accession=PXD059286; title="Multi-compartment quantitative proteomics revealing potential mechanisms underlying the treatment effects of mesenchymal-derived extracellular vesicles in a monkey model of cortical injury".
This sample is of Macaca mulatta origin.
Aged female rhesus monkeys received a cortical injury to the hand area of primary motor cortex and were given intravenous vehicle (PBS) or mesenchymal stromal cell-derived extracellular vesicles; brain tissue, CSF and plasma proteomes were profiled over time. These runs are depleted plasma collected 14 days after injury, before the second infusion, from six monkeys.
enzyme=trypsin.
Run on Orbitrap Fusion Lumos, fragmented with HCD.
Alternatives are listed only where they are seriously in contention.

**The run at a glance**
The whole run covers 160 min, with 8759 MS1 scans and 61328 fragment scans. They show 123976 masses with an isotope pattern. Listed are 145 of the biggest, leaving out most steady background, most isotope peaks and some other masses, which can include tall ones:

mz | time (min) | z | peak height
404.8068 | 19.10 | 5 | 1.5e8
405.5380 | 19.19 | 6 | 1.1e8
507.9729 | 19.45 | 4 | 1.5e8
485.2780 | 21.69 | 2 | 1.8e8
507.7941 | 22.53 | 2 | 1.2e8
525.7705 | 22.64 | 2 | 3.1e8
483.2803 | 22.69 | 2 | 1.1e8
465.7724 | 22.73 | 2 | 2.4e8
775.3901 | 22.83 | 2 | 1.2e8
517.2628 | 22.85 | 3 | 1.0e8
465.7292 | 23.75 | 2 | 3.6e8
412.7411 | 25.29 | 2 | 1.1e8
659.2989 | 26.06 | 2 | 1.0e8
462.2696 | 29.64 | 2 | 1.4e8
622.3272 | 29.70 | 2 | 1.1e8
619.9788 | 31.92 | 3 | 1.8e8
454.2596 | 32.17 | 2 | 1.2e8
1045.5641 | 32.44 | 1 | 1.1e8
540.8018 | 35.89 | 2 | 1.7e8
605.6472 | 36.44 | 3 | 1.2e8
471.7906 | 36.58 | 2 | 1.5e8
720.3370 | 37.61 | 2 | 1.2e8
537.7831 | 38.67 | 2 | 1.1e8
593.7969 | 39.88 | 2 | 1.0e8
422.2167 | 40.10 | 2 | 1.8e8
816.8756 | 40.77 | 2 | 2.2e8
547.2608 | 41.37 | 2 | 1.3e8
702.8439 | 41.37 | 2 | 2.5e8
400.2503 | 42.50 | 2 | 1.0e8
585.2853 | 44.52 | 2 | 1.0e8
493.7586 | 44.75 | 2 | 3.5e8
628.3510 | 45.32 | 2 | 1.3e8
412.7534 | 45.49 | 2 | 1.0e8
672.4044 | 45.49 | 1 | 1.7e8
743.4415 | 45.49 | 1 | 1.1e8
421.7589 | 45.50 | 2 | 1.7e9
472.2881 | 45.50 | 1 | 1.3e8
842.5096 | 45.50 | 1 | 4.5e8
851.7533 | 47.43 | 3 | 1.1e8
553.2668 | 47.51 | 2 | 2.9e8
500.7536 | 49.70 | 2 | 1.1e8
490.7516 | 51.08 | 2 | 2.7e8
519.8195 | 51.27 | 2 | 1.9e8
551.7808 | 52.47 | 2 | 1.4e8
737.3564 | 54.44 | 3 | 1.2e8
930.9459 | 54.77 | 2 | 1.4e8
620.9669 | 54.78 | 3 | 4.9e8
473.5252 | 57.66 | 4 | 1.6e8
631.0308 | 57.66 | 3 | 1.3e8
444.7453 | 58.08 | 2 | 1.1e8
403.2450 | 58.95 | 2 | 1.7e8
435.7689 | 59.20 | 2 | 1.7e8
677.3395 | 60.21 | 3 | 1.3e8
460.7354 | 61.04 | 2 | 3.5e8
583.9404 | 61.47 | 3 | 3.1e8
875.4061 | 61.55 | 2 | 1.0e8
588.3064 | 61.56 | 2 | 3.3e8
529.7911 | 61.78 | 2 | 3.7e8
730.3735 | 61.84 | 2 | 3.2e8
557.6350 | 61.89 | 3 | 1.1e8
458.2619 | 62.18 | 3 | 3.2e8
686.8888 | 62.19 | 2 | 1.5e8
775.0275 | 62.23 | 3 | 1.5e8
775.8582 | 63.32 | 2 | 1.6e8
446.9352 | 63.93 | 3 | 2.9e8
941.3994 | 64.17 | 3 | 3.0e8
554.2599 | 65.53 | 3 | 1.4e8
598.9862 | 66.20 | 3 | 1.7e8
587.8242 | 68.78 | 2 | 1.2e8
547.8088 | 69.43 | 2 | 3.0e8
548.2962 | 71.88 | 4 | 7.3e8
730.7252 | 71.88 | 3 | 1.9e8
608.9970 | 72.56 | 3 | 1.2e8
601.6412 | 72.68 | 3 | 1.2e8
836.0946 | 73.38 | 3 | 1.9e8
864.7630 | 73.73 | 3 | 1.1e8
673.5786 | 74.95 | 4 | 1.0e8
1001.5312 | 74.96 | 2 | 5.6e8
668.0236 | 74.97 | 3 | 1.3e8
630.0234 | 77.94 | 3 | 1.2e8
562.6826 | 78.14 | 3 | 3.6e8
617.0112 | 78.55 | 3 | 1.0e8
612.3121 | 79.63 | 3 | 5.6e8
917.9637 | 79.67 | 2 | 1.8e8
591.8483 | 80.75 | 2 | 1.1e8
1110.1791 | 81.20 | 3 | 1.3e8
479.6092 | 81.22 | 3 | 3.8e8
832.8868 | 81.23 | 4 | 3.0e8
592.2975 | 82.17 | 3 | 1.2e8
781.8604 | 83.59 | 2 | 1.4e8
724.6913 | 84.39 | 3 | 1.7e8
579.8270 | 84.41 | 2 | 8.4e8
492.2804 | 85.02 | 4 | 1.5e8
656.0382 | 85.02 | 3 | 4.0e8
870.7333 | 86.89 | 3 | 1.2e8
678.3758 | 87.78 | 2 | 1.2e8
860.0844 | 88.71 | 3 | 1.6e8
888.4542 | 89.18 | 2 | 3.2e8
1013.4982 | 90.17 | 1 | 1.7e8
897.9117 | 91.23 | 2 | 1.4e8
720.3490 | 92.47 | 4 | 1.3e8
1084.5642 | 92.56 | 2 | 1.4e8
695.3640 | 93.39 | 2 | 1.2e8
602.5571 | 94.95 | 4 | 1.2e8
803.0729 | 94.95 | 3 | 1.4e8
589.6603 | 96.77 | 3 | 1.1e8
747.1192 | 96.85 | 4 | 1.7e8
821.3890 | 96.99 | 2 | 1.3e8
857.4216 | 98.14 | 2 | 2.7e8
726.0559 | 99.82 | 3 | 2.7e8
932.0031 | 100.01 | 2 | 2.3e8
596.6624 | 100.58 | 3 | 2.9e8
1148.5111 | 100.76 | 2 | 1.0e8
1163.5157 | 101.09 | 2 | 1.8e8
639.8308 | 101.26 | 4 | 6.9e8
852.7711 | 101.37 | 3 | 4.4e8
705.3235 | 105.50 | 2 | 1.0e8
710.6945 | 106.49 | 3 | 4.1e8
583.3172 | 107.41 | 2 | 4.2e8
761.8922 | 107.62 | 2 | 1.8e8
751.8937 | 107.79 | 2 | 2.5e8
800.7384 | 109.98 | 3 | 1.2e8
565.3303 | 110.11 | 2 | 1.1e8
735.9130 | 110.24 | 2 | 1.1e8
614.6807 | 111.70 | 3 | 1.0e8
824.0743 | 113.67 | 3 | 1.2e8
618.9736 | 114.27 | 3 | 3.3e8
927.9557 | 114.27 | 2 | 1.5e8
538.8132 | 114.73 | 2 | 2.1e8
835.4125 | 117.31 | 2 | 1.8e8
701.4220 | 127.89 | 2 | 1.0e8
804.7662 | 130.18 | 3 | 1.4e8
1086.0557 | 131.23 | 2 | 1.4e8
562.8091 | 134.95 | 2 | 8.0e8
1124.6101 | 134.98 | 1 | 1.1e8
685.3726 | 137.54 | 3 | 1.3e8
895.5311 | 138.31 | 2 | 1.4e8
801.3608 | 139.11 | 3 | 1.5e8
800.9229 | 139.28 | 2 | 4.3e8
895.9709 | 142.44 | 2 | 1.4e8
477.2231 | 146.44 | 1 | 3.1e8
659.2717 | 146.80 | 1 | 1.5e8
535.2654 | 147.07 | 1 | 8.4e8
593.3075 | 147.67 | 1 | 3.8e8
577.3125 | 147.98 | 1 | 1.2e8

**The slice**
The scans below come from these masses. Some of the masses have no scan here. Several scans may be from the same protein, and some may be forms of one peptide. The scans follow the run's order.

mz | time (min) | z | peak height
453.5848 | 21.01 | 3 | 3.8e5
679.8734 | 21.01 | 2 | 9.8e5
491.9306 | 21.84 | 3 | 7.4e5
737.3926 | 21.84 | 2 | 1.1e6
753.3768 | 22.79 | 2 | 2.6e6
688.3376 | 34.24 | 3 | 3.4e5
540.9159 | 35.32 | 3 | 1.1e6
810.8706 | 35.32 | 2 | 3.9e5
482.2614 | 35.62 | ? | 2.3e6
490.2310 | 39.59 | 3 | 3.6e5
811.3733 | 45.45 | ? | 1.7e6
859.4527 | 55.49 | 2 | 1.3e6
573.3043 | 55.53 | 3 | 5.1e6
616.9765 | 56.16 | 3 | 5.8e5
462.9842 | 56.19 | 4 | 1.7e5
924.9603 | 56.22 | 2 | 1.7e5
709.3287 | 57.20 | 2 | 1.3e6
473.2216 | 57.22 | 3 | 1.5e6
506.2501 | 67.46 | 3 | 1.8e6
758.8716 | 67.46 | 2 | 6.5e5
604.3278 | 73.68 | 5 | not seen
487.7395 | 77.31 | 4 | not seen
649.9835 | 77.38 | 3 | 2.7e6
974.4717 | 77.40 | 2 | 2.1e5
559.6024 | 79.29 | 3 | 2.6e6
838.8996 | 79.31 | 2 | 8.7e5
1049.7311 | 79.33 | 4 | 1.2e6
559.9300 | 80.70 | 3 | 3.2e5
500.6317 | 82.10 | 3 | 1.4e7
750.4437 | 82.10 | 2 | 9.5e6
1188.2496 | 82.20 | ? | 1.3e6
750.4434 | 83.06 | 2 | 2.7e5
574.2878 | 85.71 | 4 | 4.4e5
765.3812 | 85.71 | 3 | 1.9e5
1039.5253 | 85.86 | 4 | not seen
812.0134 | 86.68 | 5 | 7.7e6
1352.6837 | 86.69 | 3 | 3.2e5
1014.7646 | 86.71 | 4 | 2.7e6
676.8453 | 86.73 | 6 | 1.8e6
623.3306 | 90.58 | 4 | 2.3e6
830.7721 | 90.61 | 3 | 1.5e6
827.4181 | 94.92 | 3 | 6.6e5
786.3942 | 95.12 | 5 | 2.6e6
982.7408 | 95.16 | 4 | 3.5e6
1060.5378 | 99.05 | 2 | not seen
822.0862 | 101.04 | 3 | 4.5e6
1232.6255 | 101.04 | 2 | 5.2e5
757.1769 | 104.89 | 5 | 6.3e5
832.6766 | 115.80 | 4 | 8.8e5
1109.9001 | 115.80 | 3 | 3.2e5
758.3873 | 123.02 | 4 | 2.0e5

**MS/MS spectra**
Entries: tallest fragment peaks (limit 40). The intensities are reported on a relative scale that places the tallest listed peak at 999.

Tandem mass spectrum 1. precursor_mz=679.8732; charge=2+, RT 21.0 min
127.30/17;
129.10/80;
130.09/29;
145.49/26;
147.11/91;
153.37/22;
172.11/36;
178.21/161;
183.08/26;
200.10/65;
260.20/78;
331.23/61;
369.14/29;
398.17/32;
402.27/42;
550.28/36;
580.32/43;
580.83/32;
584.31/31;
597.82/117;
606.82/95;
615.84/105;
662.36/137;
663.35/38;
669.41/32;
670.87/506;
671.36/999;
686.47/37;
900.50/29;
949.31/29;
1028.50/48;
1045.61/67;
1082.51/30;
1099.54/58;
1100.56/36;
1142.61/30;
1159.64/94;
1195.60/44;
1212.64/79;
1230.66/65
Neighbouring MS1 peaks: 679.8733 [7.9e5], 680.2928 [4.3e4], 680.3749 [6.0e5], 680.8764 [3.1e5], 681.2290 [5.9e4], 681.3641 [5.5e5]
Ranked matches: {"QANTEERKAALK": "high, 99%"}
From: Gelsolin (GSN, F7HP21)
What each peak is: 129.10 y1-18, 130.09 y1-17, 147.11 y1, 172.11 a2, 183.08 b2-17, 200.10 b2, 260.20 y2, 331.23 y3, 398.17 b4-17, 402.27 y4, 550.28 b10(2+), 580.32 y10(2+), 597.82 b11-18(2+), 606.82 b11(2+), 615.84 y11(2+), 670.87 precursor-18(2+), 671.36 precursor-17(2+), 686.47 y6, 1028.50 b9, 1045.61 y9, 1082.51 b10-17, 1099.54 b10, 1142.61 y10-17, 1159.64 y10, 1195.60 b11-17, 1212.64 b11, 1230.66 y11

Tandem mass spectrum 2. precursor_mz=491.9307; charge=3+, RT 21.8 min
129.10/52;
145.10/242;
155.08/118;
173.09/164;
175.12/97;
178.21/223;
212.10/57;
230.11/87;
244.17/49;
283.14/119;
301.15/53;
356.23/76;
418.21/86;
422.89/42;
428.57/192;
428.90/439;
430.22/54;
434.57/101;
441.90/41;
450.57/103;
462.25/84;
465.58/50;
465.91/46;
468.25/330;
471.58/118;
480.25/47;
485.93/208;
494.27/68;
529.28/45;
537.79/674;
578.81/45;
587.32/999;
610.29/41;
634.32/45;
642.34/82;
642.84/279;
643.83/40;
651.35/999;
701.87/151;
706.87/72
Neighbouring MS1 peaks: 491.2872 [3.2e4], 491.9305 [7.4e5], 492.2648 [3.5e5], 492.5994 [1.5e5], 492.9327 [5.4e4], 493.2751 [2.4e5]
Ranked matches: {"ATQVSKGIRDNER": "high, 99%"}
From: Gelsolin (GSN, F7HP21)
What each peak is: 145.10 a2, 155.08 b2-18, 173.09 b2, 175.12 y1, 212.10 internal TQ-18, 230.11 internal TQ, 283.14 b3-18, 301.15 b3, 418.21 y3, 430.22 y7(2+), 434.57 y11(3+), 468.25 y12(3+), 485.93 precursor-18(3+), 494.27 y8(2+), 529.28 y9-17(2+), 537.79 y9(2+), 578.81 y10-17(2+), 587.32 y10(2+), 642.34 y11-18(2+), 642.84 y11-17(2+), 651.35 y11(2+), 701.87 y12(2+)

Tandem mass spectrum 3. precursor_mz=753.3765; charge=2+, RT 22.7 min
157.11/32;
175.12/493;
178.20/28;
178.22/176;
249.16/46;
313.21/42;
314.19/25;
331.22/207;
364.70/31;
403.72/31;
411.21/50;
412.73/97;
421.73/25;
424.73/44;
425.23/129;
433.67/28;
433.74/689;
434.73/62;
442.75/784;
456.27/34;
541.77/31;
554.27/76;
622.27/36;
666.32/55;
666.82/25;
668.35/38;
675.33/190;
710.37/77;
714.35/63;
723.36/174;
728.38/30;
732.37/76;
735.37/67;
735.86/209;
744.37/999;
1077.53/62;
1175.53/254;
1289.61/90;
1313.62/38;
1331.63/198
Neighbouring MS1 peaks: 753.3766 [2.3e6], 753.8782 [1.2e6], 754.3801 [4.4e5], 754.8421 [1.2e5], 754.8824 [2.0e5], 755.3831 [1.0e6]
Ranked matches: {"YIETDPANRDRR": "low, 45%", "RYIETDPANRDR": "very low, 35%"}
From: Gelsolin (GSN, F7HP21), if the peptide is right
What each peak is for the first candidate: 157.11 y1-18, 175.12 y1, 249.16 a2, 313.21 y2-18, 314.19 y2-17, 331.22 y2, 433.74 y7-18(2+), 442.75 y7(2+), 541.77 y9-18(2+), 554.27 internal PANRD, 622.27 b5, 666.32 b11(2+), 710.37 internal PANRDR, 744.37 precursor-18(2+), 1175.53 b10, 1313.62 b11-18, 1331.63 b11

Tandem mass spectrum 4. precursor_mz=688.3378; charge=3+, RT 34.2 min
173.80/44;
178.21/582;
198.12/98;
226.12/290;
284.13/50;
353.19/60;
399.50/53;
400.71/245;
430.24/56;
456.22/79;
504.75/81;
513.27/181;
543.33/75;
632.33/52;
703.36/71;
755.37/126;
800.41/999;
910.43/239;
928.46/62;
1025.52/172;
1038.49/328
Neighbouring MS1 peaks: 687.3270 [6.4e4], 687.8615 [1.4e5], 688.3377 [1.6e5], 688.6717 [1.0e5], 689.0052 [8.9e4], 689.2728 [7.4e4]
Ranked matches: {"AGP[Oxidation]P[Oxidation]GSKGAPGEPQPC[Carbamidomethyl]LTGPR": "very low, 20%", "AGPP[Oxidation]GSKGAP[Oxidation]GEPQPC[Carbamidomethyl]LTGPR": "very low, 15%"}
From: Ficolin 2 (LOC100427524, F7BQZ1), if the peptide is right
What each peak is for the first candidate: 198.12 internal PQ-28, 226.12 internal PQ, 284.13 internal GP[Oxidation]P[Oxidation], 400.71 y7(2+), 430.24 y4, 456.22 y8-17(2+), 504.75 y9-17(2+), 513.27 y9(2+), 543.33 y5, 703.36 y6, 755.37 b9, 800.41 y7, 1025.52 y9, 1038.49 b12

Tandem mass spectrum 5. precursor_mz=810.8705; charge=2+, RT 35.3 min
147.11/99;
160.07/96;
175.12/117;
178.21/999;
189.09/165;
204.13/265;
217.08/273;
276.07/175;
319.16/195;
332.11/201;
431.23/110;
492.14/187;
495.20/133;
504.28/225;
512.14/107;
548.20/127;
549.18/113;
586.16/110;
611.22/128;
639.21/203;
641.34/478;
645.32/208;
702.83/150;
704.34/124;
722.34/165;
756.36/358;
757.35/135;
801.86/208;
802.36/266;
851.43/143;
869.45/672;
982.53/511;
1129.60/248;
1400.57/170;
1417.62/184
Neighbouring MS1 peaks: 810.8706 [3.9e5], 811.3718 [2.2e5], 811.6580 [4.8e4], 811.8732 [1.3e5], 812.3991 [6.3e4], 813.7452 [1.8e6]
Ranked matches: {"SEDC[Carbamidomethyl]FILDHGKDGK": "high, 99%"}
From: Gelsolin (GSN, F7HP21)
What each peak is: 147.11 y1, 189.09 a2, 204.13 y2, 217.08 b2, 276.07 internal DC[Carbamidomethyl], 319.16 y3, 332.11 b3, 492.14 b4, 504.28 y5, 611.22 a5, 639.21 b5, 641.34 y6, 645.32 y11(2+), 702.83 y12(2+), 756.36 y7, 801.86 precursor-18(2+), 802.36 precursor-17(2+), 851.43 y8-18, 869.45 y8, 982.53 y9, 1129.60 y10, 1400.57 b12-17, 1417.62 b12

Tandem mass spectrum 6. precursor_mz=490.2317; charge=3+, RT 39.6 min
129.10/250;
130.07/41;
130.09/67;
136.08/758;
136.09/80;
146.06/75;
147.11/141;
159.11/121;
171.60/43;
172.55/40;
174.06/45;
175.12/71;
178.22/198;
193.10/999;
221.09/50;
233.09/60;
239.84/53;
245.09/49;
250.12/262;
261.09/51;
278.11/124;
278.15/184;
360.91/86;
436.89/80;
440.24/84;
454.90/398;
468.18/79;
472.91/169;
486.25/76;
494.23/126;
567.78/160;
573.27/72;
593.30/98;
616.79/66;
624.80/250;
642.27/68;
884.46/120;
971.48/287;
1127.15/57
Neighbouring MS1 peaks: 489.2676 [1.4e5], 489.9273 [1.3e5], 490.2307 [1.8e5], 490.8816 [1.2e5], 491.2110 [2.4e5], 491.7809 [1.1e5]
Ranked matches: {"GYNYSYKVSEMK": "high, 99%"}
From: Ficolin 2 (LOC100427524, F7BQZ1)
What each peak is: 129.10 y1-18, 130.09 y1-17, 136.08 immonium Y, 147.11 y1, 193.10 a2, 221.09 b2, 250.12 internal YN-28, 278.11 internal YN, 278.15 y2, 486.25 y8(2+), 494.23 y4, 567.78 y9(2+), 593.30 y5, 624.80 y10(2+), 884.46 y7, 971.48 y8

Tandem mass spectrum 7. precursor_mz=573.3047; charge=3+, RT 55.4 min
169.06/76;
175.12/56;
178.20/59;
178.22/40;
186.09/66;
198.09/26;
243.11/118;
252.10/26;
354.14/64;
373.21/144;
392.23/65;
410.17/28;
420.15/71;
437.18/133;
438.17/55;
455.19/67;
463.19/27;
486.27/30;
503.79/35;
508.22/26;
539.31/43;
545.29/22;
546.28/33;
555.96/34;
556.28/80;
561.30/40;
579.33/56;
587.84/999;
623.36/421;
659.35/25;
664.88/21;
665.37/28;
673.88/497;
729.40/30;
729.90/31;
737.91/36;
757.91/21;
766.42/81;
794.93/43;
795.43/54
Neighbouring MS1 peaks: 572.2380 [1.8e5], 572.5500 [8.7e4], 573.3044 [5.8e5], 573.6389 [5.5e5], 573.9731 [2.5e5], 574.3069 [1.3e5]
Ranked matches: {"EGGQTAPASTRLFQVR": "high, 99%"}
From: Gelsolin (GSN, F7HP21)
What each peak is: 169.06 b2-18, 175.12 y1, 186.09 internal GQ, 243.11 internal GGQ, 354.14 b4-18, 455.19 b5-18, 503.79 y8(2+), 539.31 y9(2+), 579.33 y10-17(2+), 587.84 y10(2+), 623.36 y11(2+), 664.88 y12-18(2+), 665.37 y12-17(2+), 673.88 y12(2+), 729.40 y13-17(2+), 729.90 y13-17(2+) 13C, 737.91 y13(2+), 757.91 y14-17(2+), 766.42 y14(2+), 794.93 y15(2+), 795.43 y15(2+) 13C

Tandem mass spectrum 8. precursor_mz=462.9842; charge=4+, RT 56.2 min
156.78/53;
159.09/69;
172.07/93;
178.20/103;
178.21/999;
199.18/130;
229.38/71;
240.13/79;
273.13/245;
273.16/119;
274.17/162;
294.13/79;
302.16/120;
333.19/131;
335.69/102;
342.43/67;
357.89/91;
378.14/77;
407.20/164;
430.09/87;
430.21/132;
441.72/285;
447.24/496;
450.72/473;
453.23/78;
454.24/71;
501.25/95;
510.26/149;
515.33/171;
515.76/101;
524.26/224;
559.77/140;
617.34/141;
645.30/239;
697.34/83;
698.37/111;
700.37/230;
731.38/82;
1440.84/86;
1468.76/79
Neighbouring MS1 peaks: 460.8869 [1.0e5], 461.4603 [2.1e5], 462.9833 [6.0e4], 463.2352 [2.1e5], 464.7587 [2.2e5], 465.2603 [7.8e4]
Ranked matches: {"YLRGAHDSFANGINWK": "high, 99%"}
From: Ficolin 2 (LOC100427524, F7BQZ1)
What each peak is: 159.09 immonium W, 172.07 internal NG, 333.19 y2, 407.20 b7(2+), 430.21 y11(3+), 441.72 b8-18(2+), 447.24 y3, 450.72 b8(2+), 524.26 b9(2+), 559.77 b10(2+), 617.34 y5, 645.30 b12(2+), 698.37 b6, 731.38 y6

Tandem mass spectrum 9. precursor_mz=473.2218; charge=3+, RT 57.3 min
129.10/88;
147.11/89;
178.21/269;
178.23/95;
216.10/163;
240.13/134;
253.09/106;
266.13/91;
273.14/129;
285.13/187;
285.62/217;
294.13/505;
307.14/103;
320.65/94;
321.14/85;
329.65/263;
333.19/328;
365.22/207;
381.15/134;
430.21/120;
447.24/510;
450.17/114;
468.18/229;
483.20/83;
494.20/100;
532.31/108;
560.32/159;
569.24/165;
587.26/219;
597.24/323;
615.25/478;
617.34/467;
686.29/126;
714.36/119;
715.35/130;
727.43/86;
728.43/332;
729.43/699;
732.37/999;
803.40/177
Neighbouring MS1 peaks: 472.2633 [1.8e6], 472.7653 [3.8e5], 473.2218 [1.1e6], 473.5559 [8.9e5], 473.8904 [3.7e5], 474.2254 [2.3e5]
Against scan 8, the neutral mass is about 431.26 Da lighter. The peaks in common include that scan's y2, y3 and y5.
Ranked matches: {"GAHDSFAN[Deamidated]GINWK": "high, 99%"}
From: Ficolin 2 (LOC100427524, F7BQZ1)
What each peak is: 129.10 y1-18, 147.11 y1, 253.09 internal HD, 266.13 b3, 333.19 y2, 381.15 b4, 430.21 y3-17, 447.24 y3, 450.17 b5-18, 468.18 b5, 560.32 y4, 587.26 a6, 597.24 b6-18, 615.25 b6, 617.34 y5, 686.29 b7, 732.37 y6, 803.40 y7

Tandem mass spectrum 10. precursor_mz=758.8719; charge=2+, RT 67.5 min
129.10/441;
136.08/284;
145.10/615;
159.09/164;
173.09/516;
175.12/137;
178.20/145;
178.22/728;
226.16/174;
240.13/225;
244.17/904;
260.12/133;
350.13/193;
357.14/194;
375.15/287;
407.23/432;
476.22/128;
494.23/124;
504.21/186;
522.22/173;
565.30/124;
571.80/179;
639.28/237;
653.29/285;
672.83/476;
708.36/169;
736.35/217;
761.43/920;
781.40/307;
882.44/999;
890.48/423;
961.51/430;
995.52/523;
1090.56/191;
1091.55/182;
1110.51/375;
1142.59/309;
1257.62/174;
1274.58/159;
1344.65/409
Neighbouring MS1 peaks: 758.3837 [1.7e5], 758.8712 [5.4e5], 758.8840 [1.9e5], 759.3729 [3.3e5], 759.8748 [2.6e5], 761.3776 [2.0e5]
Ranked matches: {"TASDFITKMDYPK": "high, 99%"}
From: Gelsolin (GSN, F7HP21)
What each peak is: 129.10 y1-18, 136.08 immonium Y, 145.10 a2, 173.09 b2, 226.16 y2-18, 244.17 y2, 260.12 b3, 350.13 internal SDF, 357.14 b4-18, 375.15 b4, 407.23 y3, 476.22 internal TKMD, 504.21 b5-18, 522.22 b5, 571.80 y9(2+), 653.29 y5, 672.83 y11(2+), 708.36 y12(2+), 736.35 b7, 781.40 y6, 882.44 y7, 995.52 y8, 1110.51 b10, 1142.59 y9, 1257.62 y10, 1344.65 y11

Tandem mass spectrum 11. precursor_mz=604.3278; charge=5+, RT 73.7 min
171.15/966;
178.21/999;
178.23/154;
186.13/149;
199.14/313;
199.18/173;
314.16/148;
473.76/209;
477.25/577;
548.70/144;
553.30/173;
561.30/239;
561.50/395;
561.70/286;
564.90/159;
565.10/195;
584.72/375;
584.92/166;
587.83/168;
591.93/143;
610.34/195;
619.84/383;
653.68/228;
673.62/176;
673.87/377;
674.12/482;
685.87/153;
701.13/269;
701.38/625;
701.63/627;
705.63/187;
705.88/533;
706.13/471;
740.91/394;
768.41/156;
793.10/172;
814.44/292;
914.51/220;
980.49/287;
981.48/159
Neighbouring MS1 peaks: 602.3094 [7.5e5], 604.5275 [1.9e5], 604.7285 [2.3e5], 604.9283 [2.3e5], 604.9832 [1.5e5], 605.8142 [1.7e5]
Ranked matches: {"VVQGKEPAHLMSLFGGKPM[Oxidation]IIYKGGTSR": "fairly high, 90%"}
From: Gelsolin (GSN, F7HP21)
What each peak is: 171.15 a2, 199.14 b2, 473.76 b9(2+), 477.25 y5, 619.84 y11(2+), 653.68 y18(3+), 740.91 y14(2+), 768.41 y7, 793.10 y22(3+), 814.44 y15(2+), 914.51 y17(2+)

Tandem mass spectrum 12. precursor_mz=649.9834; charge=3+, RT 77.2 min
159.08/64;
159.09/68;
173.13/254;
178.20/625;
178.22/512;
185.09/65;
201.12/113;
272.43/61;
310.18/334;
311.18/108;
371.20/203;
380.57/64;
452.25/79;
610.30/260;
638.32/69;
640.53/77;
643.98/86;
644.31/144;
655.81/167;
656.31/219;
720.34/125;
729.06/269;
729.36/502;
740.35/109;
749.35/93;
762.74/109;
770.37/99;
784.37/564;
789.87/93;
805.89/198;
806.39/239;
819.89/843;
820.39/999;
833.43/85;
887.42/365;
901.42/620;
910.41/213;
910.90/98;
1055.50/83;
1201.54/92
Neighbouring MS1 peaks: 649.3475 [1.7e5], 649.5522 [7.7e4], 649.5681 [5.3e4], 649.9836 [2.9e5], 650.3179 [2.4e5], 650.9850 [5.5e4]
Ranked matches: {"RVDGSVDFYRDWAAYK": "fairly high, 90%"}
From: Ficolin 2 (LOC100427524, F7BQZ1)
What each peak is: 159.09 immonium W, 310.18 y2, 371.20 b3, 452.25 y4, 610.30 y9(2+), 638.32 y5, 643.98 precursor-18(3+), 644.31 precursor-17(3+), 655.81 b11(2+), 656.31 b11(2+) 13C, 729.36 b7, 784.37 b13(2+), 819.89 b14(2+), 820.39 b14(2+) 13C, 887.42 y15-18(2+), 901.42 b15(2+), 1055.50 y8-17

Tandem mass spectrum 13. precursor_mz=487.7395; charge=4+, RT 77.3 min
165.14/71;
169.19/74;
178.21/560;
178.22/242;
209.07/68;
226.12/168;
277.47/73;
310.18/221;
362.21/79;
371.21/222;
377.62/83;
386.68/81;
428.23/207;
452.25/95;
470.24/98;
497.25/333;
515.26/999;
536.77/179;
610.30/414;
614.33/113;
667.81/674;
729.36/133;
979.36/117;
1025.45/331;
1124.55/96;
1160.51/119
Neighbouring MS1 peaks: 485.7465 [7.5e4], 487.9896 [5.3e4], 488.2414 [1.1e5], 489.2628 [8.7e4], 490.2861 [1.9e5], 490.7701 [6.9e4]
The same neutral mass as scan 12, at another charge and at about the same time. The peaks in common include scan 12's b3, b7, y2, y4 and y9(2+).
Ranked matches: {"RVDGSVDFYRDWAAYK": "high, 99%"}
From: Ficolin 2 (LOC100427524, F7BQZ1)
What each peak is: 310.18 y2, 371.21 b3, 428.23 b4, 452.25 y4, 497.25 b5-18, 515.26 b5, 536.77 y8(2+), 610.30 y9(2+), 614.33 b6, 667.81 y10(2+), 729.36 b7

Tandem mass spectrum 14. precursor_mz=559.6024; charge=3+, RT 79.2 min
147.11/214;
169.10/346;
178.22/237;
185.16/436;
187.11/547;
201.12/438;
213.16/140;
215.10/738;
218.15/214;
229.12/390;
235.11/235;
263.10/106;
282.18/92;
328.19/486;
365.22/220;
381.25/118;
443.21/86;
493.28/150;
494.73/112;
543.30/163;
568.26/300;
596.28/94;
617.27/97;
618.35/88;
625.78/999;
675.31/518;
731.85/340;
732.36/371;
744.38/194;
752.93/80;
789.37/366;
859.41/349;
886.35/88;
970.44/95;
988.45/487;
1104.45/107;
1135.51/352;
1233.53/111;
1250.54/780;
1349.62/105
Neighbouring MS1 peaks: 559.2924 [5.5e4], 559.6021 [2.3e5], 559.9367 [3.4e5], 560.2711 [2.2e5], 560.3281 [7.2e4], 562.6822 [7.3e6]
Ranked matches: {"VDLVDFEDNHQFAK": "high, 99%"}
From: Ficolin 2 (LOC100427524, F7BQZ1)
What each peak is: 147.11 y1, 185.16 internal LV-28, 187.11 a2, 201.12 y2-17, 213.16 internal LV, 215.10 b2, 218.15 y2, 229.12 internal DL, 235.11 internal DF-28, 263.10 internal DF, 328.19 b3, 365.22 y3, 443.21 internal DLVD, 493.28 y4, 494.73 y8(2+), 568.26 y9(2+), 617.27 y10-17(2+), 625.78 y10(2+), 675.31 y11(2+), 731.85 y12(2+), 732.36 y12(2+) 13C, 744.38 y6, 789.37 y13(2+), 859.41 y7, 970.44 y8-18, 988.45 y8, 1135.51 y9, 1233.53 y10-17, 1250.54 y10, 1349.62 y11

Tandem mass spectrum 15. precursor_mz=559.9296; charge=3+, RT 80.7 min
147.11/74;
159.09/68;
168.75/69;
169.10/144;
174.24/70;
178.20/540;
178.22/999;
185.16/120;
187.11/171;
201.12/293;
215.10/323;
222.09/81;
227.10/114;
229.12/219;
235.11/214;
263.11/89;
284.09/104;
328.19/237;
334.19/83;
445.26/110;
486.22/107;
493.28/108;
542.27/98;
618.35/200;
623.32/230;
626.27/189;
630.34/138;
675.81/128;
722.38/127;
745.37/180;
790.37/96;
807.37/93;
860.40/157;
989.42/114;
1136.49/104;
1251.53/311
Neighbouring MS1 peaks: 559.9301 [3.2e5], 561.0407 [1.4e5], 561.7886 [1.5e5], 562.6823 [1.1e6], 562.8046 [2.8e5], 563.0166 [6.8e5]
Against scan 14, the neutral mass is about 0.98 Da heavier. The peaks in common include scan 14's b2, b3, y1 and y4. Shifted by that mass: that scan's y6 to 745.37, y7 to 860.40, y8 to 989.42, y9 to 1136.49, y10 to 1251.53.
Ranked matches: {"VDLVDFEDN[Deamidated]HQFAK": "high, 99%"}
From: Ficolin 2 (LOC100427524, F7BQZ1)
What each peak is: 147.11 y1, 187.11 a2, 201.12 y2-17, 215.10 b2, 229.12 internal DL, 235.11 internal DF-28, 263.11 internal DF, 328.19 b3, 486.22 y8-18(2+), 493.28 y4, 542.27 b5, 626.27 y10(2+), 630.34 y5, 675.81 y11(2+), 745.37 y6, 860.40 y7, 989.42 y8, 1136.49 y9, 1251.53 y10

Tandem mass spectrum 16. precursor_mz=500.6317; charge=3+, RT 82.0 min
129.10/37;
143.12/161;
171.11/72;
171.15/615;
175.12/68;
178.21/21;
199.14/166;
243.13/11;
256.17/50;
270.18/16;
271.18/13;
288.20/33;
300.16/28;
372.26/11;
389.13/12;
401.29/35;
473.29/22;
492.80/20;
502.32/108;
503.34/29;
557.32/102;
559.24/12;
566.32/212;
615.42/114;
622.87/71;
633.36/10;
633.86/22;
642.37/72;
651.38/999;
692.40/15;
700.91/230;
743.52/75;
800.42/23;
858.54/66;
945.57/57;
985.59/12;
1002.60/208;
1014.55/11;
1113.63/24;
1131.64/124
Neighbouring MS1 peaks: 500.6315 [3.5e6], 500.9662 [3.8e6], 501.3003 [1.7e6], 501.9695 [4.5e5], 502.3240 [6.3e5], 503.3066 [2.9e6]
Ranked matches: {"VVGLEGSDKLTILR": "high, 99%"}
From: Ficolin 2 (LOC100427524, F7BQZ1)
What each peak is: 143.12 internal GL-28, 171.11 internal GL, 171.15 a2, 175.12 y1, 199.14 b2, 243.13 internal LE, 256.17 b3, 270.18 internal VGL, 271.18 y2-17, 288.20 y2, 300.16 internal GLE, 372.26 y6(2+), 389.13 internal EGSD, 401.29 y3, 473.29 y8(2+), 492.80 y9-18(2+), 557.32 y10-18(2+), 566.32 y10(2+), 615.42 y5, 622.87 y11(2+), 642.37 y12-18(2+), 651.38 y12(2+), 692.40 y13-17(2+), 700.91 y13(2+), 743.52 y6, 858.54 y7, 945.57 y8, 1002.60 y9, 1113.63 y10-18, 1131.64 y10

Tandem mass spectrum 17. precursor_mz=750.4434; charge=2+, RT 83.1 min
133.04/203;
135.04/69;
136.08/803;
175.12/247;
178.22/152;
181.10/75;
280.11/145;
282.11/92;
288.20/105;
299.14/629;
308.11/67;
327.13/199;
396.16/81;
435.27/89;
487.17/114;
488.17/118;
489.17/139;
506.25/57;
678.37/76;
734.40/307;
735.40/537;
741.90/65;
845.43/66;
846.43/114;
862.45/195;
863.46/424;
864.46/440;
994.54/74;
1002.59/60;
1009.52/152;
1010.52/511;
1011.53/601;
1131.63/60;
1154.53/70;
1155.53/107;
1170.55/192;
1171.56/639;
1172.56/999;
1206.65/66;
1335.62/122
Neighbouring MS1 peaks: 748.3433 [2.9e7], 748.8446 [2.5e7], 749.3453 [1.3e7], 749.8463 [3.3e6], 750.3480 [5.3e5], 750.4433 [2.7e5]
The same neutral mass as scan 16, in a different charge state. Recurring here: scan 16's y1, y2, y9 and y10.
Ranked matches: {"VVGLEGSDKLTILR": "fairly high, 90%"}
From: Ficolin 2 (LOC100427524, F7BQZ1)
What each peak is: 175.12 y1, 288.20 y2, 1002.59 y9, 1131.63 y10

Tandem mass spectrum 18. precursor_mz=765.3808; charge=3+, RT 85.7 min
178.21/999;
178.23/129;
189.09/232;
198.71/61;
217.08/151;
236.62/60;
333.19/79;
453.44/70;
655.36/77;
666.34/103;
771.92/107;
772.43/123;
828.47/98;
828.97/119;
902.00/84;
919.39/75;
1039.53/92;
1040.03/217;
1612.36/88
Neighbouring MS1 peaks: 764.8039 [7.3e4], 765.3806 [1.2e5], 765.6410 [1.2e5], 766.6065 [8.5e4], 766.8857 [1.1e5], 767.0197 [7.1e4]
Ranked matches: {"SEDC[Carbamidomethyl]FILDHGKDGKIFVWK": "fairly high, 90%"}
From: Gelsolin (GSN, F7HP21)
What each peak is: 189.09 a2, 217.08 b2, 333.19 y2, 771.92 y13(2+), 772.43 y13(2+) 13C, 828.47 y14(2+), 902.00 y15(2+), 1039.53 y17(2+), 1040.03 y17(2+) 13C

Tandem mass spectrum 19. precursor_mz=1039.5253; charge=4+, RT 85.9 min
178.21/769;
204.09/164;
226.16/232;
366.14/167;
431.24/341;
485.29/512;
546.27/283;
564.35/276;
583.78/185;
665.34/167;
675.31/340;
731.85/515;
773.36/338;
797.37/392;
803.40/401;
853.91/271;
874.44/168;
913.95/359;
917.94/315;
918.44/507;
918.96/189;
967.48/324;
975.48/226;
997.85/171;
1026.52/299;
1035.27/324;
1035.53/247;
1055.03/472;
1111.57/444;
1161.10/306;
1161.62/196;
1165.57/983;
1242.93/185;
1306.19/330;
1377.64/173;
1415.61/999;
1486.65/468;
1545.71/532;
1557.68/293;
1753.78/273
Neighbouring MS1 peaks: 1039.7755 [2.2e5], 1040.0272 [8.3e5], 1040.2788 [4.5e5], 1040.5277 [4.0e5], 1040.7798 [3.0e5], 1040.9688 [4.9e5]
Ranked matches: {"ARVHVSEEGAEPEAMLQVLGPKPALPAGTEDTAKEDAANR": "fairly high, 90%"}
From: Gelsolin (GSN, F7HP21)
What each peak is: 226.16 internal PK, 431.24 y4, 546.27 y5, 675.31 y6, 731.85 b14(2+), 773.36 y15(2+), 797.37 b15(2+), 803.40 y7, 853.91 b16(2+), 874.44 y8, 913.95 y18(2+), 917.94 b17(2+), 918.44 b17(2+) 13C, 967.48 b18(2+), 975.48 y9, 1026.52 y20(2+), 1035.27 precursor-17(4+), 1035.53 precursor-17(4+) 13C, 1055.03 y21(2+), 1111.57 y22(2+), 1161.10 y23(2+), 1165.57 b11, 1377.64 y13, 1545.71 y15
Likely interfering peptide: NPDPVAAPYC[Carbamidomethyl]YTMDPNVR/2 at m/z 1040.47, with 485.29 y4, 1415.61 y11, 1486.65 y12, 1557.68 y13

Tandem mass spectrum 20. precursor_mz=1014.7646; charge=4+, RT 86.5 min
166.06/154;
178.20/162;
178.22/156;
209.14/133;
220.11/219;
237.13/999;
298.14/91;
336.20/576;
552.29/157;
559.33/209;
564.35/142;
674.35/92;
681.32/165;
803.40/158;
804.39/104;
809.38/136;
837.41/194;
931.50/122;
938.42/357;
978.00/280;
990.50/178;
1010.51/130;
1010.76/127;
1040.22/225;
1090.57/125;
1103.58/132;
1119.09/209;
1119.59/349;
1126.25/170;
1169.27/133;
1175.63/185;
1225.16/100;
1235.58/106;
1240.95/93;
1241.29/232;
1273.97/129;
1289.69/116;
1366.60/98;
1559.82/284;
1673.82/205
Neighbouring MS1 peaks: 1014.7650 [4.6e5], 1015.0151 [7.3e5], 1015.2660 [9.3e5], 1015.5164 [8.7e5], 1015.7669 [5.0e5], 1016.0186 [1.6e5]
Ranked matches: {"VHVSEEGAEPEAMLQVLGPKPALPAGTEDTAKEDAANRK": "fairly high, 90%"}
From: Gelsolin (GSN, F7HP21)
What each peak is: 209.14 a2, 237.13 b2, 298.14 internal AEP, 336.20 b3, 552.29 b5, 559.33 y5, 681.32 b6, 803.40 y7, 809.38 b8, 837.41 y16(2+), 931.50 y8, 938.42 b9, 978.00 y19(2+), 1010.51 precursor-17(4+), 1010.76 precursor-17(4+) 13C, 1040.22 y30(3+), 1090.57 y21(2+), 1103.58 y10, 1119.09 y22(2+), 1119.59 y22(2+) 13C, 1175.63 y23(2+), 1225.16 y24(2+), 1240.95 y36(3+), 1241.29 y36(3+) 13C, 1273.97 y37(3+), 1366.60 b13, 1559.82 y30(2+), 1673.82 y16

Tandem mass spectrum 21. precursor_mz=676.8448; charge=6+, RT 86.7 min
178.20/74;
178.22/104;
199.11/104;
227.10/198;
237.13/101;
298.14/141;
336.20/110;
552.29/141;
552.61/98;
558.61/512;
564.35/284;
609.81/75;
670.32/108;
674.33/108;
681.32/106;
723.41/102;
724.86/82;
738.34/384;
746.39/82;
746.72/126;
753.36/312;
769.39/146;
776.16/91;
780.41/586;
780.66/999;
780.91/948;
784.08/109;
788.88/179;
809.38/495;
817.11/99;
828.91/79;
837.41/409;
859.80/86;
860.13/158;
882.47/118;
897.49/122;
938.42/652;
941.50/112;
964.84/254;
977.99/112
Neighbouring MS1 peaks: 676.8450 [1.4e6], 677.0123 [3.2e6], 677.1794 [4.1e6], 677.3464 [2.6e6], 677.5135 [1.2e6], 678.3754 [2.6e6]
The same neutral mass as scan 20, in a different charge state and at about the same time. Shared peaks include scan 20's b2, b3, b5, b6, b8, b9, y16(2+) and y19(2+).
Ranked matches: {"VHVSEEGAEPEAMLQVLGPKPALPAGTEDTAKEDAANRK": "high, 99%"}
From: Gelsolin (GSN, F7HP21)
What each peak is: 199.11 internal EP-28, 227.10 internal EP, 237.13 b2, 298.14 internal AEP, 336.20 b3, 552.29 b5, 558.61 y16(3+), 609.81 y11(2+), 670.32 internal PEAMLQ, 674.33 y12(2+), 681.32 b6, 724.86 y13(2+), 738.34 b7, 746.39 y22(3+), 746.72 y22(3+) 13C, 753.36 y14(2+), 784.08 y23(3+), 788.88 y15(2+), 809.38 b8, 817.11 y24(3+), 828.91 y16-17(2+), 837.41 y16(2+), 859.80 y25(3+), 860.13 y25(3+) 13C, 897.49 y26(3+), 938.42 b9, 964.84 y28(3+), 977.99 y19(2+)

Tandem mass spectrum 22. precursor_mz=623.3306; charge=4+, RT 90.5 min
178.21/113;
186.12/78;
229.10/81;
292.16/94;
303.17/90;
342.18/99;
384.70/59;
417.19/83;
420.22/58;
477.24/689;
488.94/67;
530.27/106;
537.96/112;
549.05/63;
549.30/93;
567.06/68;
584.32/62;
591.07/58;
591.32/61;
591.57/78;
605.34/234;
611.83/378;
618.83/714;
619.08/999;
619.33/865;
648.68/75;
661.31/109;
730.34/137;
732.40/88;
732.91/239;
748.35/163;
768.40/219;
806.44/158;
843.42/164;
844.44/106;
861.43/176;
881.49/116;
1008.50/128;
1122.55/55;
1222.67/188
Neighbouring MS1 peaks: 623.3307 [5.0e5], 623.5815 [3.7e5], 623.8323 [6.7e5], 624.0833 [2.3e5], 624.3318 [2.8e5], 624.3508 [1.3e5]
Ranked matches: {"EPAHLMSLFGGKPMIIYKGGTSR": "fairly high, 90%"}
From: Gelsolin (GSN, F7HP21)
What each peak is: 186.12 internal GK, 229.10 internal PM, 292.16 internal YK, 303.17 y6(2+), 342.18 internal PMI, 384.70 y7(2+), 417.19 b4-18, 420.22 y4, 477.24 y5, 488.94 y14(3+), 530.27 b5-18, 537.96 y15(3+), 549.05 y20(4+), 549.30 y20(4+) 13C, 591.07 y22(4+), 591.32 y22(4+) 13C, 591.57 y22(4+) 13C2, 605.34 y6, 611.83 y11(2+), 618.83 precursor-18(4+), 619.08 precursor-17(4+), 619.33 precursor-17(4+) 13C, 661.31 b6-18, 732.91 y14(2+), 748.35 b7-18, 768.40 y7, 806.44 y15(2+), 861.43 b8-18, 881.49 y8, 1008.50 b9-18, 1122.55 b11-18, 1222.67 y11

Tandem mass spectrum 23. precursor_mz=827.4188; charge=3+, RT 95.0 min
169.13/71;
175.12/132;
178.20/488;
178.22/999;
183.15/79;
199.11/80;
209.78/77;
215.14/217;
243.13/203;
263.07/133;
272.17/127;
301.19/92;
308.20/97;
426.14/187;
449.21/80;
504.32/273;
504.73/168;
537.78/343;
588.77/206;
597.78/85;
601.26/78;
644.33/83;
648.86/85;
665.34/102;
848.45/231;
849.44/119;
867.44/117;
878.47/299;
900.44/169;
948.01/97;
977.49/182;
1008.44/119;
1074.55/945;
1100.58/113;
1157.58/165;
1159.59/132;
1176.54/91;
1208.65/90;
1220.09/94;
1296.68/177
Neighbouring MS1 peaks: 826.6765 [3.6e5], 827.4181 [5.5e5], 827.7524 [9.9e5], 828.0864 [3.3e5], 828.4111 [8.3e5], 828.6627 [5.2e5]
Ranked matches: {"M[Oxidation]DYPKQTQVSVLPEGGETPLFK": "fairly high, 90%"}
From: Gelsolin (GSN, F7HP21)
What each peak is: 199.11 internal TP, 263.07 b2, 426.14 b3, 504.32 y4, 504.73 b8(2+), 537.78 y10(2+), 588.77 b10-18(2+), 597.78 b10(2+), 848.45 y8, 977.49 y9, 1008.44 b8, 1074.55 y10, 1100.58 y20-18(2+), 1176.54 b10-18

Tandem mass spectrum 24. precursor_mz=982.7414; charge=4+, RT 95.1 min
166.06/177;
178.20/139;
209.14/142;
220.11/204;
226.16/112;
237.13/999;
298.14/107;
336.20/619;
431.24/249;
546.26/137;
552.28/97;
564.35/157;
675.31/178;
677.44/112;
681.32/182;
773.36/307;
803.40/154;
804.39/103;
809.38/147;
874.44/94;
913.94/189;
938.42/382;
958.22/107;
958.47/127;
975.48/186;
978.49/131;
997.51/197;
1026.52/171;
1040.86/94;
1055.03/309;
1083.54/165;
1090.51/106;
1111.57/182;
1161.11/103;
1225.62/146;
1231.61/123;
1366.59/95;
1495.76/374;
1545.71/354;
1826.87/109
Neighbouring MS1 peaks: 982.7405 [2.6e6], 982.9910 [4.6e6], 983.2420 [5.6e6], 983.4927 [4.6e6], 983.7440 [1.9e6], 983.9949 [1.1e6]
Against scan 21, the neutral mass is about 128.09 Da lighter. Recurring here: that scan's b2, b3, b5, b6, b8 and b9. Shifted by that mass, divided by the ion's charge: scan 21's y16(2+) to 773.36 (y15(2+) here), y19(2+) to 913.94 (y18(2+) here).
Ranked matches: {"VHVSEEGAEPEAMLQVLGPKPALPAGTEDTAKEDAANR": "high, 99%"}
From: Gelsolin (GSN, F7HP21)
What each peak is: 209.14 a2, 226.16 internal PK, 237.13 b2, 298.14 internal AEP, 336.20 b3, 431.24 y4, 546.26 y5, 552.28 b5, 675.31 y6, 681.32 b6, 773.36 y15(2+), 803.40 y7, 809.38 b8, 874.44 y8, 913.94 y18(2+), 938.42 b9, 975.48 y9, 978.49 precursor-17(4+), 997.51 y29(3+), 1026.52 y20(2+), 1055.03 y21(2+), 1090.51 y10, 1111.57 y22(2+), 1161.11 y23(2+), 1366.59 b13, 1495.76 y29(2+), 1545.71 y15, 1826.87 y18

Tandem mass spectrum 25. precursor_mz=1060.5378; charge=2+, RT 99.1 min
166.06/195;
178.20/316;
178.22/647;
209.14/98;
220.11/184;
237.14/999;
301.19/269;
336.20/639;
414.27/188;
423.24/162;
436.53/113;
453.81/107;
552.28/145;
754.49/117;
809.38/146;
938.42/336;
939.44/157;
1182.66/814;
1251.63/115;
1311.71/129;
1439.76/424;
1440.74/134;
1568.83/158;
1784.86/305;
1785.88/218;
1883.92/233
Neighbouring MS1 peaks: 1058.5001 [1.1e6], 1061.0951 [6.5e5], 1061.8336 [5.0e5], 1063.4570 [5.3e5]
Relative to scan 24, the neutral mass is about 1807.88 Da lighter. The peaks in common include that scan's b2, b3, b5, b8 and b9.
Ranked matches: {"VHVSEEGAEPEAMLQVLGPK": "high, 99%"}
From: Gelsolin (GSN, F7HP21)
What each peak is: 209.14 a2, 237.14 b2, 301.19 y3, 336.20 b3, 414.27 y4, 423.24 b4, 552.28 b5, 754.49 y7, 809.38 b8, 938.42 b9, 1182.66 y11, 1311.71 y12, 1439.76 y14, 1568.83 y15, 1784.86 y17, 1883.92 y18

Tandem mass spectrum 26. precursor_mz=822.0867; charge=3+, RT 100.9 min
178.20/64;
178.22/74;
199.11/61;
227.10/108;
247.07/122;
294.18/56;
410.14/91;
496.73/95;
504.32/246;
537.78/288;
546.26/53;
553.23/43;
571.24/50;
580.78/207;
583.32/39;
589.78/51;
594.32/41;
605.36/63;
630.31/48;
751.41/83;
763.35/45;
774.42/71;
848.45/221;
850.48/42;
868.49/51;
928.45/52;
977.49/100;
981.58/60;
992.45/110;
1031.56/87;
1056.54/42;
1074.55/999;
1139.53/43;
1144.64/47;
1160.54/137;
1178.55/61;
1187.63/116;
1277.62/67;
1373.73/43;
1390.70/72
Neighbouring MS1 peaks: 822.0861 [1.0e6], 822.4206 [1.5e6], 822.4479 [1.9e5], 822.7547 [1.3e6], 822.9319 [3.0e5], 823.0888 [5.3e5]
Compared with scan 23, this peptide measures about 16.00 Da lighter. The peaks in common include scan 23's y4, y8, y9, y10 and y10(2+). Shifted by that mass, divided by the ion's charge: that scan's b2 to 247.07, b3 to 410.14, b8 to 992.45, b8(2+) to 496.73, b10(2+) to 589.78.
Ranked matches: {"MDYPKQTQVSVLPEGGETPLFK": "high, 99%"}
From: Gelsolin (GSN, F7HP21)
What each peak is: 199.11 internal TP, 227.10 internal PE, 247.07 b2, 294.18 y2, 410.14 b3, 496.73 b8(2+), 504.32 y4, 537.78 y10(2+), 546.26 b9(2+), 571.24 internal PEGGET, 580.78 b10-18(2+), 583.32 internal PKQTQ, 589.78 b10(2+), 594.32 y11(2+), 605.36 y5, 630.31 b11-18(2+), 848.45 y8, 977.49 y9, 992.45 b8, 1056.54 y10-18, 1074.55 y10, 1160.54 b10-18, 1178.55 b10, 1187.63 y11, 1277.62 b11, 1373.73 y13, 1390.70 b12

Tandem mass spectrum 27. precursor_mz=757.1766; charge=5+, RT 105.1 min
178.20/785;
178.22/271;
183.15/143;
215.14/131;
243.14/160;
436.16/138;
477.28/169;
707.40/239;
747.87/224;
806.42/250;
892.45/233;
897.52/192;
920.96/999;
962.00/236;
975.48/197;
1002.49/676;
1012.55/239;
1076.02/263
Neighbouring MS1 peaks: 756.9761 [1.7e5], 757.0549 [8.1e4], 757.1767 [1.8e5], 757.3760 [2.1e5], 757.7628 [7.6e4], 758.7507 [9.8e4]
Ranked matches: {"IEGSSKVPVDPATYGQFYGGDSYIILYNYRHGGR via the M+2 peak": "low, 60%"}
From: Gelsolin (GSN, F7HP21), if the peptide is right
What each peak is: 215.14 a2, 243.14 b2, 806.42 y13(2+), 892.45 y15(2+), 897.52 b9, 920.96 y16(2+), 1002.49 y17(2+), 1076.02 y18(2+)

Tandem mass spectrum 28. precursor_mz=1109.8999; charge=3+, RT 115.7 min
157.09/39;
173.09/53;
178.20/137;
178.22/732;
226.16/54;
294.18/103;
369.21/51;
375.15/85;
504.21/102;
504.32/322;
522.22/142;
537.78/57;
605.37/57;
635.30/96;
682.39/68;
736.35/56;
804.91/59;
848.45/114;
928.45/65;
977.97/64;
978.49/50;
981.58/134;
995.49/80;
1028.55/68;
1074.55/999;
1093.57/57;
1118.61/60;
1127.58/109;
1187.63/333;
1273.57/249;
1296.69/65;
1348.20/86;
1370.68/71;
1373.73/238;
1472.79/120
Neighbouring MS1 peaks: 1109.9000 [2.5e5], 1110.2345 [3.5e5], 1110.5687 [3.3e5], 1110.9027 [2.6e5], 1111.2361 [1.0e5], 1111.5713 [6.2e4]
Compared with scan 26, the neutral mass is about 863.44 Da heavier. Shared peaks include scan 26's y2, y4, y5, y8, y10, y10(2+), y11 and y13. Moved by the same mass, divided by the ion's charge: that scan's b3 to 1273.57 (b11 here), b8(2+) to 928.45 (b16(2+) here), b9(2+) to 977.97 (b17(2+) here).
Ranked matches: {"TASDFITKMDYPKQTQVSVLPEGGETPLFK": "high, 99%"}
From: Gelsolin (GSN, F7HP21)
What each peak is: 173.09 b2, 226.16 internal PK, 294.18 y2, 375.15 b4, 504.21 b5-18, 504.32 y4, 522.22 b5, 537.78 y10(2+), 605.37 y5, 635.30 b6, 682.39 internal PKQTQV, 736.35 b7, 848.45 y8, 928.45 b16(2+), 977.97 b17(2+), 995.49 b9, 1074.55 y10, 1127.58 b20(2+), 1187.63 y11, 1273.57 b11, 1296.69 y23(2+), 1373.73 y13, 1472.79 y14

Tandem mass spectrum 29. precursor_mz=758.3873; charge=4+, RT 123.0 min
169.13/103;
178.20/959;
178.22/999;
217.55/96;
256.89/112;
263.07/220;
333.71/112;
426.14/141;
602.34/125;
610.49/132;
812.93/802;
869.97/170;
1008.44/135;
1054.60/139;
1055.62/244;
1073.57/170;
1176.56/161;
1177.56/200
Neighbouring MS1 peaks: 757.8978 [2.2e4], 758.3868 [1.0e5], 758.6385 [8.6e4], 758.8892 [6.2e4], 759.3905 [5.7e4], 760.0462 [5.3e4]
Relative to scan 23, the neutral mass is about 550.29 Da heavier. Shared peaks include that scan's b2, b3 and b8. Moved by the same mass, divided by the ion's charge: scan 23's y4 to 1054.60 (y8 here), y10(2+) to 812.93 (y14(2+) here).
Ranked matches: {"M[Oxidation]DYPKQTQVSVLPEGGETPLFKQFFK": "low, 60%"}
From: Gelsolin (GSN, F7HP21), if the peptide is right
What each peak is: 263.07 b2, 426.14 b3, 812.93 y14(2+), 1008.44 b8, 1054.60 y8

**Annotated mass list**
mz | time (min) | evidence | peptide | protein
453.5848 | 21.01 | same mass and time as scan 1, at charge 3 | QANTEERKAALK | GSN
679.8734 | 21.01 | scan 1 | QANTEERKAALK | GSN
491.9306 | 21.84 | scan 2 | ATQVSKGIRDNER | GSN
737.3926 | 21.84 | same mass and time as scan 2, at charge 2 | ATQVSKGIRDNER | GSN
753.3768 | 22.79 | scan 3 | YIETDPANRDRR (only a guess) | GSN, if the peptide is right
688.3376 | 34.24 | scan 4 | AGP[Oxidation]P[Oxidation]GSKGAPGEPQPC[Carbamidomethyl]LTGPR (only a guess) | Ficolin 2 (F7BQZ1), if the peptide is right
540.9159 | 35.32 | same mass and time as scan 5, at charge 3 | SEDC[Carbamidomethyl]FILDHGKDGK | GSN
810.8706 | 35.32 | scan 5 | SEDC[Carbamidomethyl]FILDHGKDGK | GSN
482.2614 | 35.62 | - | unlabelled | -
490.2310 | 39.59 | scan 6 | GYNYSYKVSEMK | Ficolin 2 (F7BQZ1)
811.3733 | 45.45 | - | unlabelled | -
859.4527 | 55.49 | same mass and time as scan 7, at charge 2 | EGGQTAPASTRLFQVR | GSN
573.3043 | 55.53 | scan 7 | EGGQTAPASTRLFQVR | GSN
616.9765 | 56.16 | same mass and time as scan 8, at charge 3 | YLRGAHDSFANGINWK | Ficolin 2 (F7BQZ1)
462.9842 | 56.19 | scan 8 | YLRGAHDSFANGINWK | Ficolin 2 (F7BQZ1)
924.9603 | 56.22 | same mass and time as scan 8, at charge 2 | YLRGAHDSFANGINWK | Ficolin 2 (F7BQZ1)
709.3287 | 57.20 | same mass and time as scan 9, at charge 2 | GAHDSFAN[Deamidated]GINWK | Ficolin 2 (F7BQZ1)
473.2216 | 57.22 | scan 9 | GAHDSFAN[Deamidated]GINWK | Ficolin 2 (F7BQZ1)
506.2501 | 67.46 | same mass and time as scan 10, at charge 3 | TASDFITKMDYPK | GSN
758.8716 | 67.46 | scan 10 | TASDFITKMDYPK | GSN
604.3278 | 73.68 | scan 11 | VVQGKEPAHLMSLFGGKPM[Oxidation]IIYKGGTSR | GSN
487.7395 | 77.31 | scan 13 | RVDGSVDFYRDWAAYK | Ficolin 2 (F7BQZ1)
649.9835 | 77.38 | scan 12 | RVDGSVDFYRDWAAYK | Ficolin 2 (F7BQZ1)
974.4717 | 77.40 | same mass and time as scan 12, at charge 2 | RVDGSVDFYRDWAAYK | Ficolin 2 (F7BQZ1)
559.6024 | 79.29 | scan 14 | VDLVDFEDNHQFAK | Ficolin 2 (F7BQZ1)
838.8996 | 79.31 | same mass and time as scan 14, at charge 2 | VDLVDFEDNHQFAK | Ficolin 2 (F7BQZ1)
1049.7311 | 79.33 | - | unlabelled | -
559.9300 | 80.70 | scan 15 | VDLVDFEDN[Deamidated]HQFAK | Ficolin 2 (F7BQZ1)
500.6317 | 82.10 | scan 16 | VVGLEGSDKLTILR | Ficolin 2 (F7BQZ1)
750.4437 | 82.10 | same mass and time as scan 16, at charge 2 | VVGLEGSDKLTILR | Ficolin 2 (F7BQZ1)
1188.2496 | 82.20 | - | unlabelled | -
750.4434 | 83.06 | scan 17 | VVGLEGSDKLTILR | Ficolin 2 (F7BQZ1)
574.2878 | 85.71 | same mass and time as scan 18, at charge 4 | SEDC[Carbamidomethyl]FILDHGKDGKIFVWK | GSN
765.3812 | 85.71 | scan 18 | SEDC[Carbamidomethyl]FILDHGKDGKIFVWK | GSN
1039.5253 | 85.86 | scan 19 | ARVHVSEEGAEPEAMLQVLGPKPALPAGTEDTAKEDAANR | GSN
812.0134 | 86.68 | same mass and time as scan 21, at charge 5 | VHVSEEGAEPEAMLQVLGPKPALPAGTEDTAKEDAANRK | GSN
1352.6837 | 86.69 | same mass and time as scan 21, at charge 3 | VHVSEEGAEPEAMLQVLGPKPALPAGTEDTAKEDAANRK | GSN
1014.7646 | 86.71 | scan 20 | VHVSEEGAEPEAMLQVLGPKPALPAGTEDTAKEDAANRK | GSN
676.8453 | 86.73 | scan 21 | VHVSEEGAEPEAMLQVLGPKPALPAGTEDTAKEDAANRK | GSN
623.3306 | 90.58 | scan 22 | EPAHLMSLFGGKPMIIYKGGTSR | GSN
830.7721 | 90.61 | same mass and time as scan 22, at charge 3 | EPAHLMSLFGGKPMIIYKGGTSR | GSN
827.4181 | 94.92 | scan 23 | M[Oxidation]DYPKQTQVSVLPEGGETPLFK | GSN
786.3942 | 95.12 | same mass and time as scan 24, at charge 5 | VHVSEEGAEPEAMLQVLGPKPALPAGTEDTAKEDAANR | GSN
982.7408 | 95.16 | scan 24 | VHVSEEGAEPEAMLQVLGPKPALPAGTEDTAKEDAANR | GSN
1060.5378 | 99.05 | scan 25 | VHVSEEGAEPEAMLQVLGPK | GSN
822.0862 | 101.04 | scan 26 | MDYPKQTQVSVLPEGGETPLFK | GSN
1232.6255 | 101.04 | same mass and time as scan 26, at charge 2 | MDYPKQTQVSVLPEGGETPLFK | GSN
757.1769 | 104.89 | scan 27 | IEGSSKVPVDPATYGQFYGGDSYIILYNYRHGGR via the M+2 peak (uncertain) | GSN, if the peptide is right
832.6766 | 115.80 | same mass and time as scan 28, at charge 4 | TASDFITKMDYPKQTQVSVLPEGGETPLFK | GSN
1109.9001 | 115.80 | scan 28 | TASDFITKMDYPKQTQVSVLPEGGETPLFK | GSN
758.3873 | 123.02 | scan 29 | M[Oxidation]DYPKQTQVSVLPEGGETPLFKQFFK (uncertain) | GSN, if the peptide is right

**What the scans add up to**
- Scans 1, 2, 5, 7, 10, 11, 18, 19, 20, 21, 22, 23, 24, 25, 26 and 28: 14 peptides of Gelsolin (GSN, F7HP21). These scans cover residues 267-279, 283-323, 355-373, 376-417 and 553-596 of its 809 residues. Scans 3, 27 and 29 may belong here too.
- Scans 6, 8, 9, 12, 13, 14, 15, 16 and 17: 6 peptides of Ficolin 2 (LOC100427524, F7BQZ1). These scans cover residues 37-50, 148-163, 193-206, 279-294 and 298-309 of its 313 residues. Scan 4 may belong here too.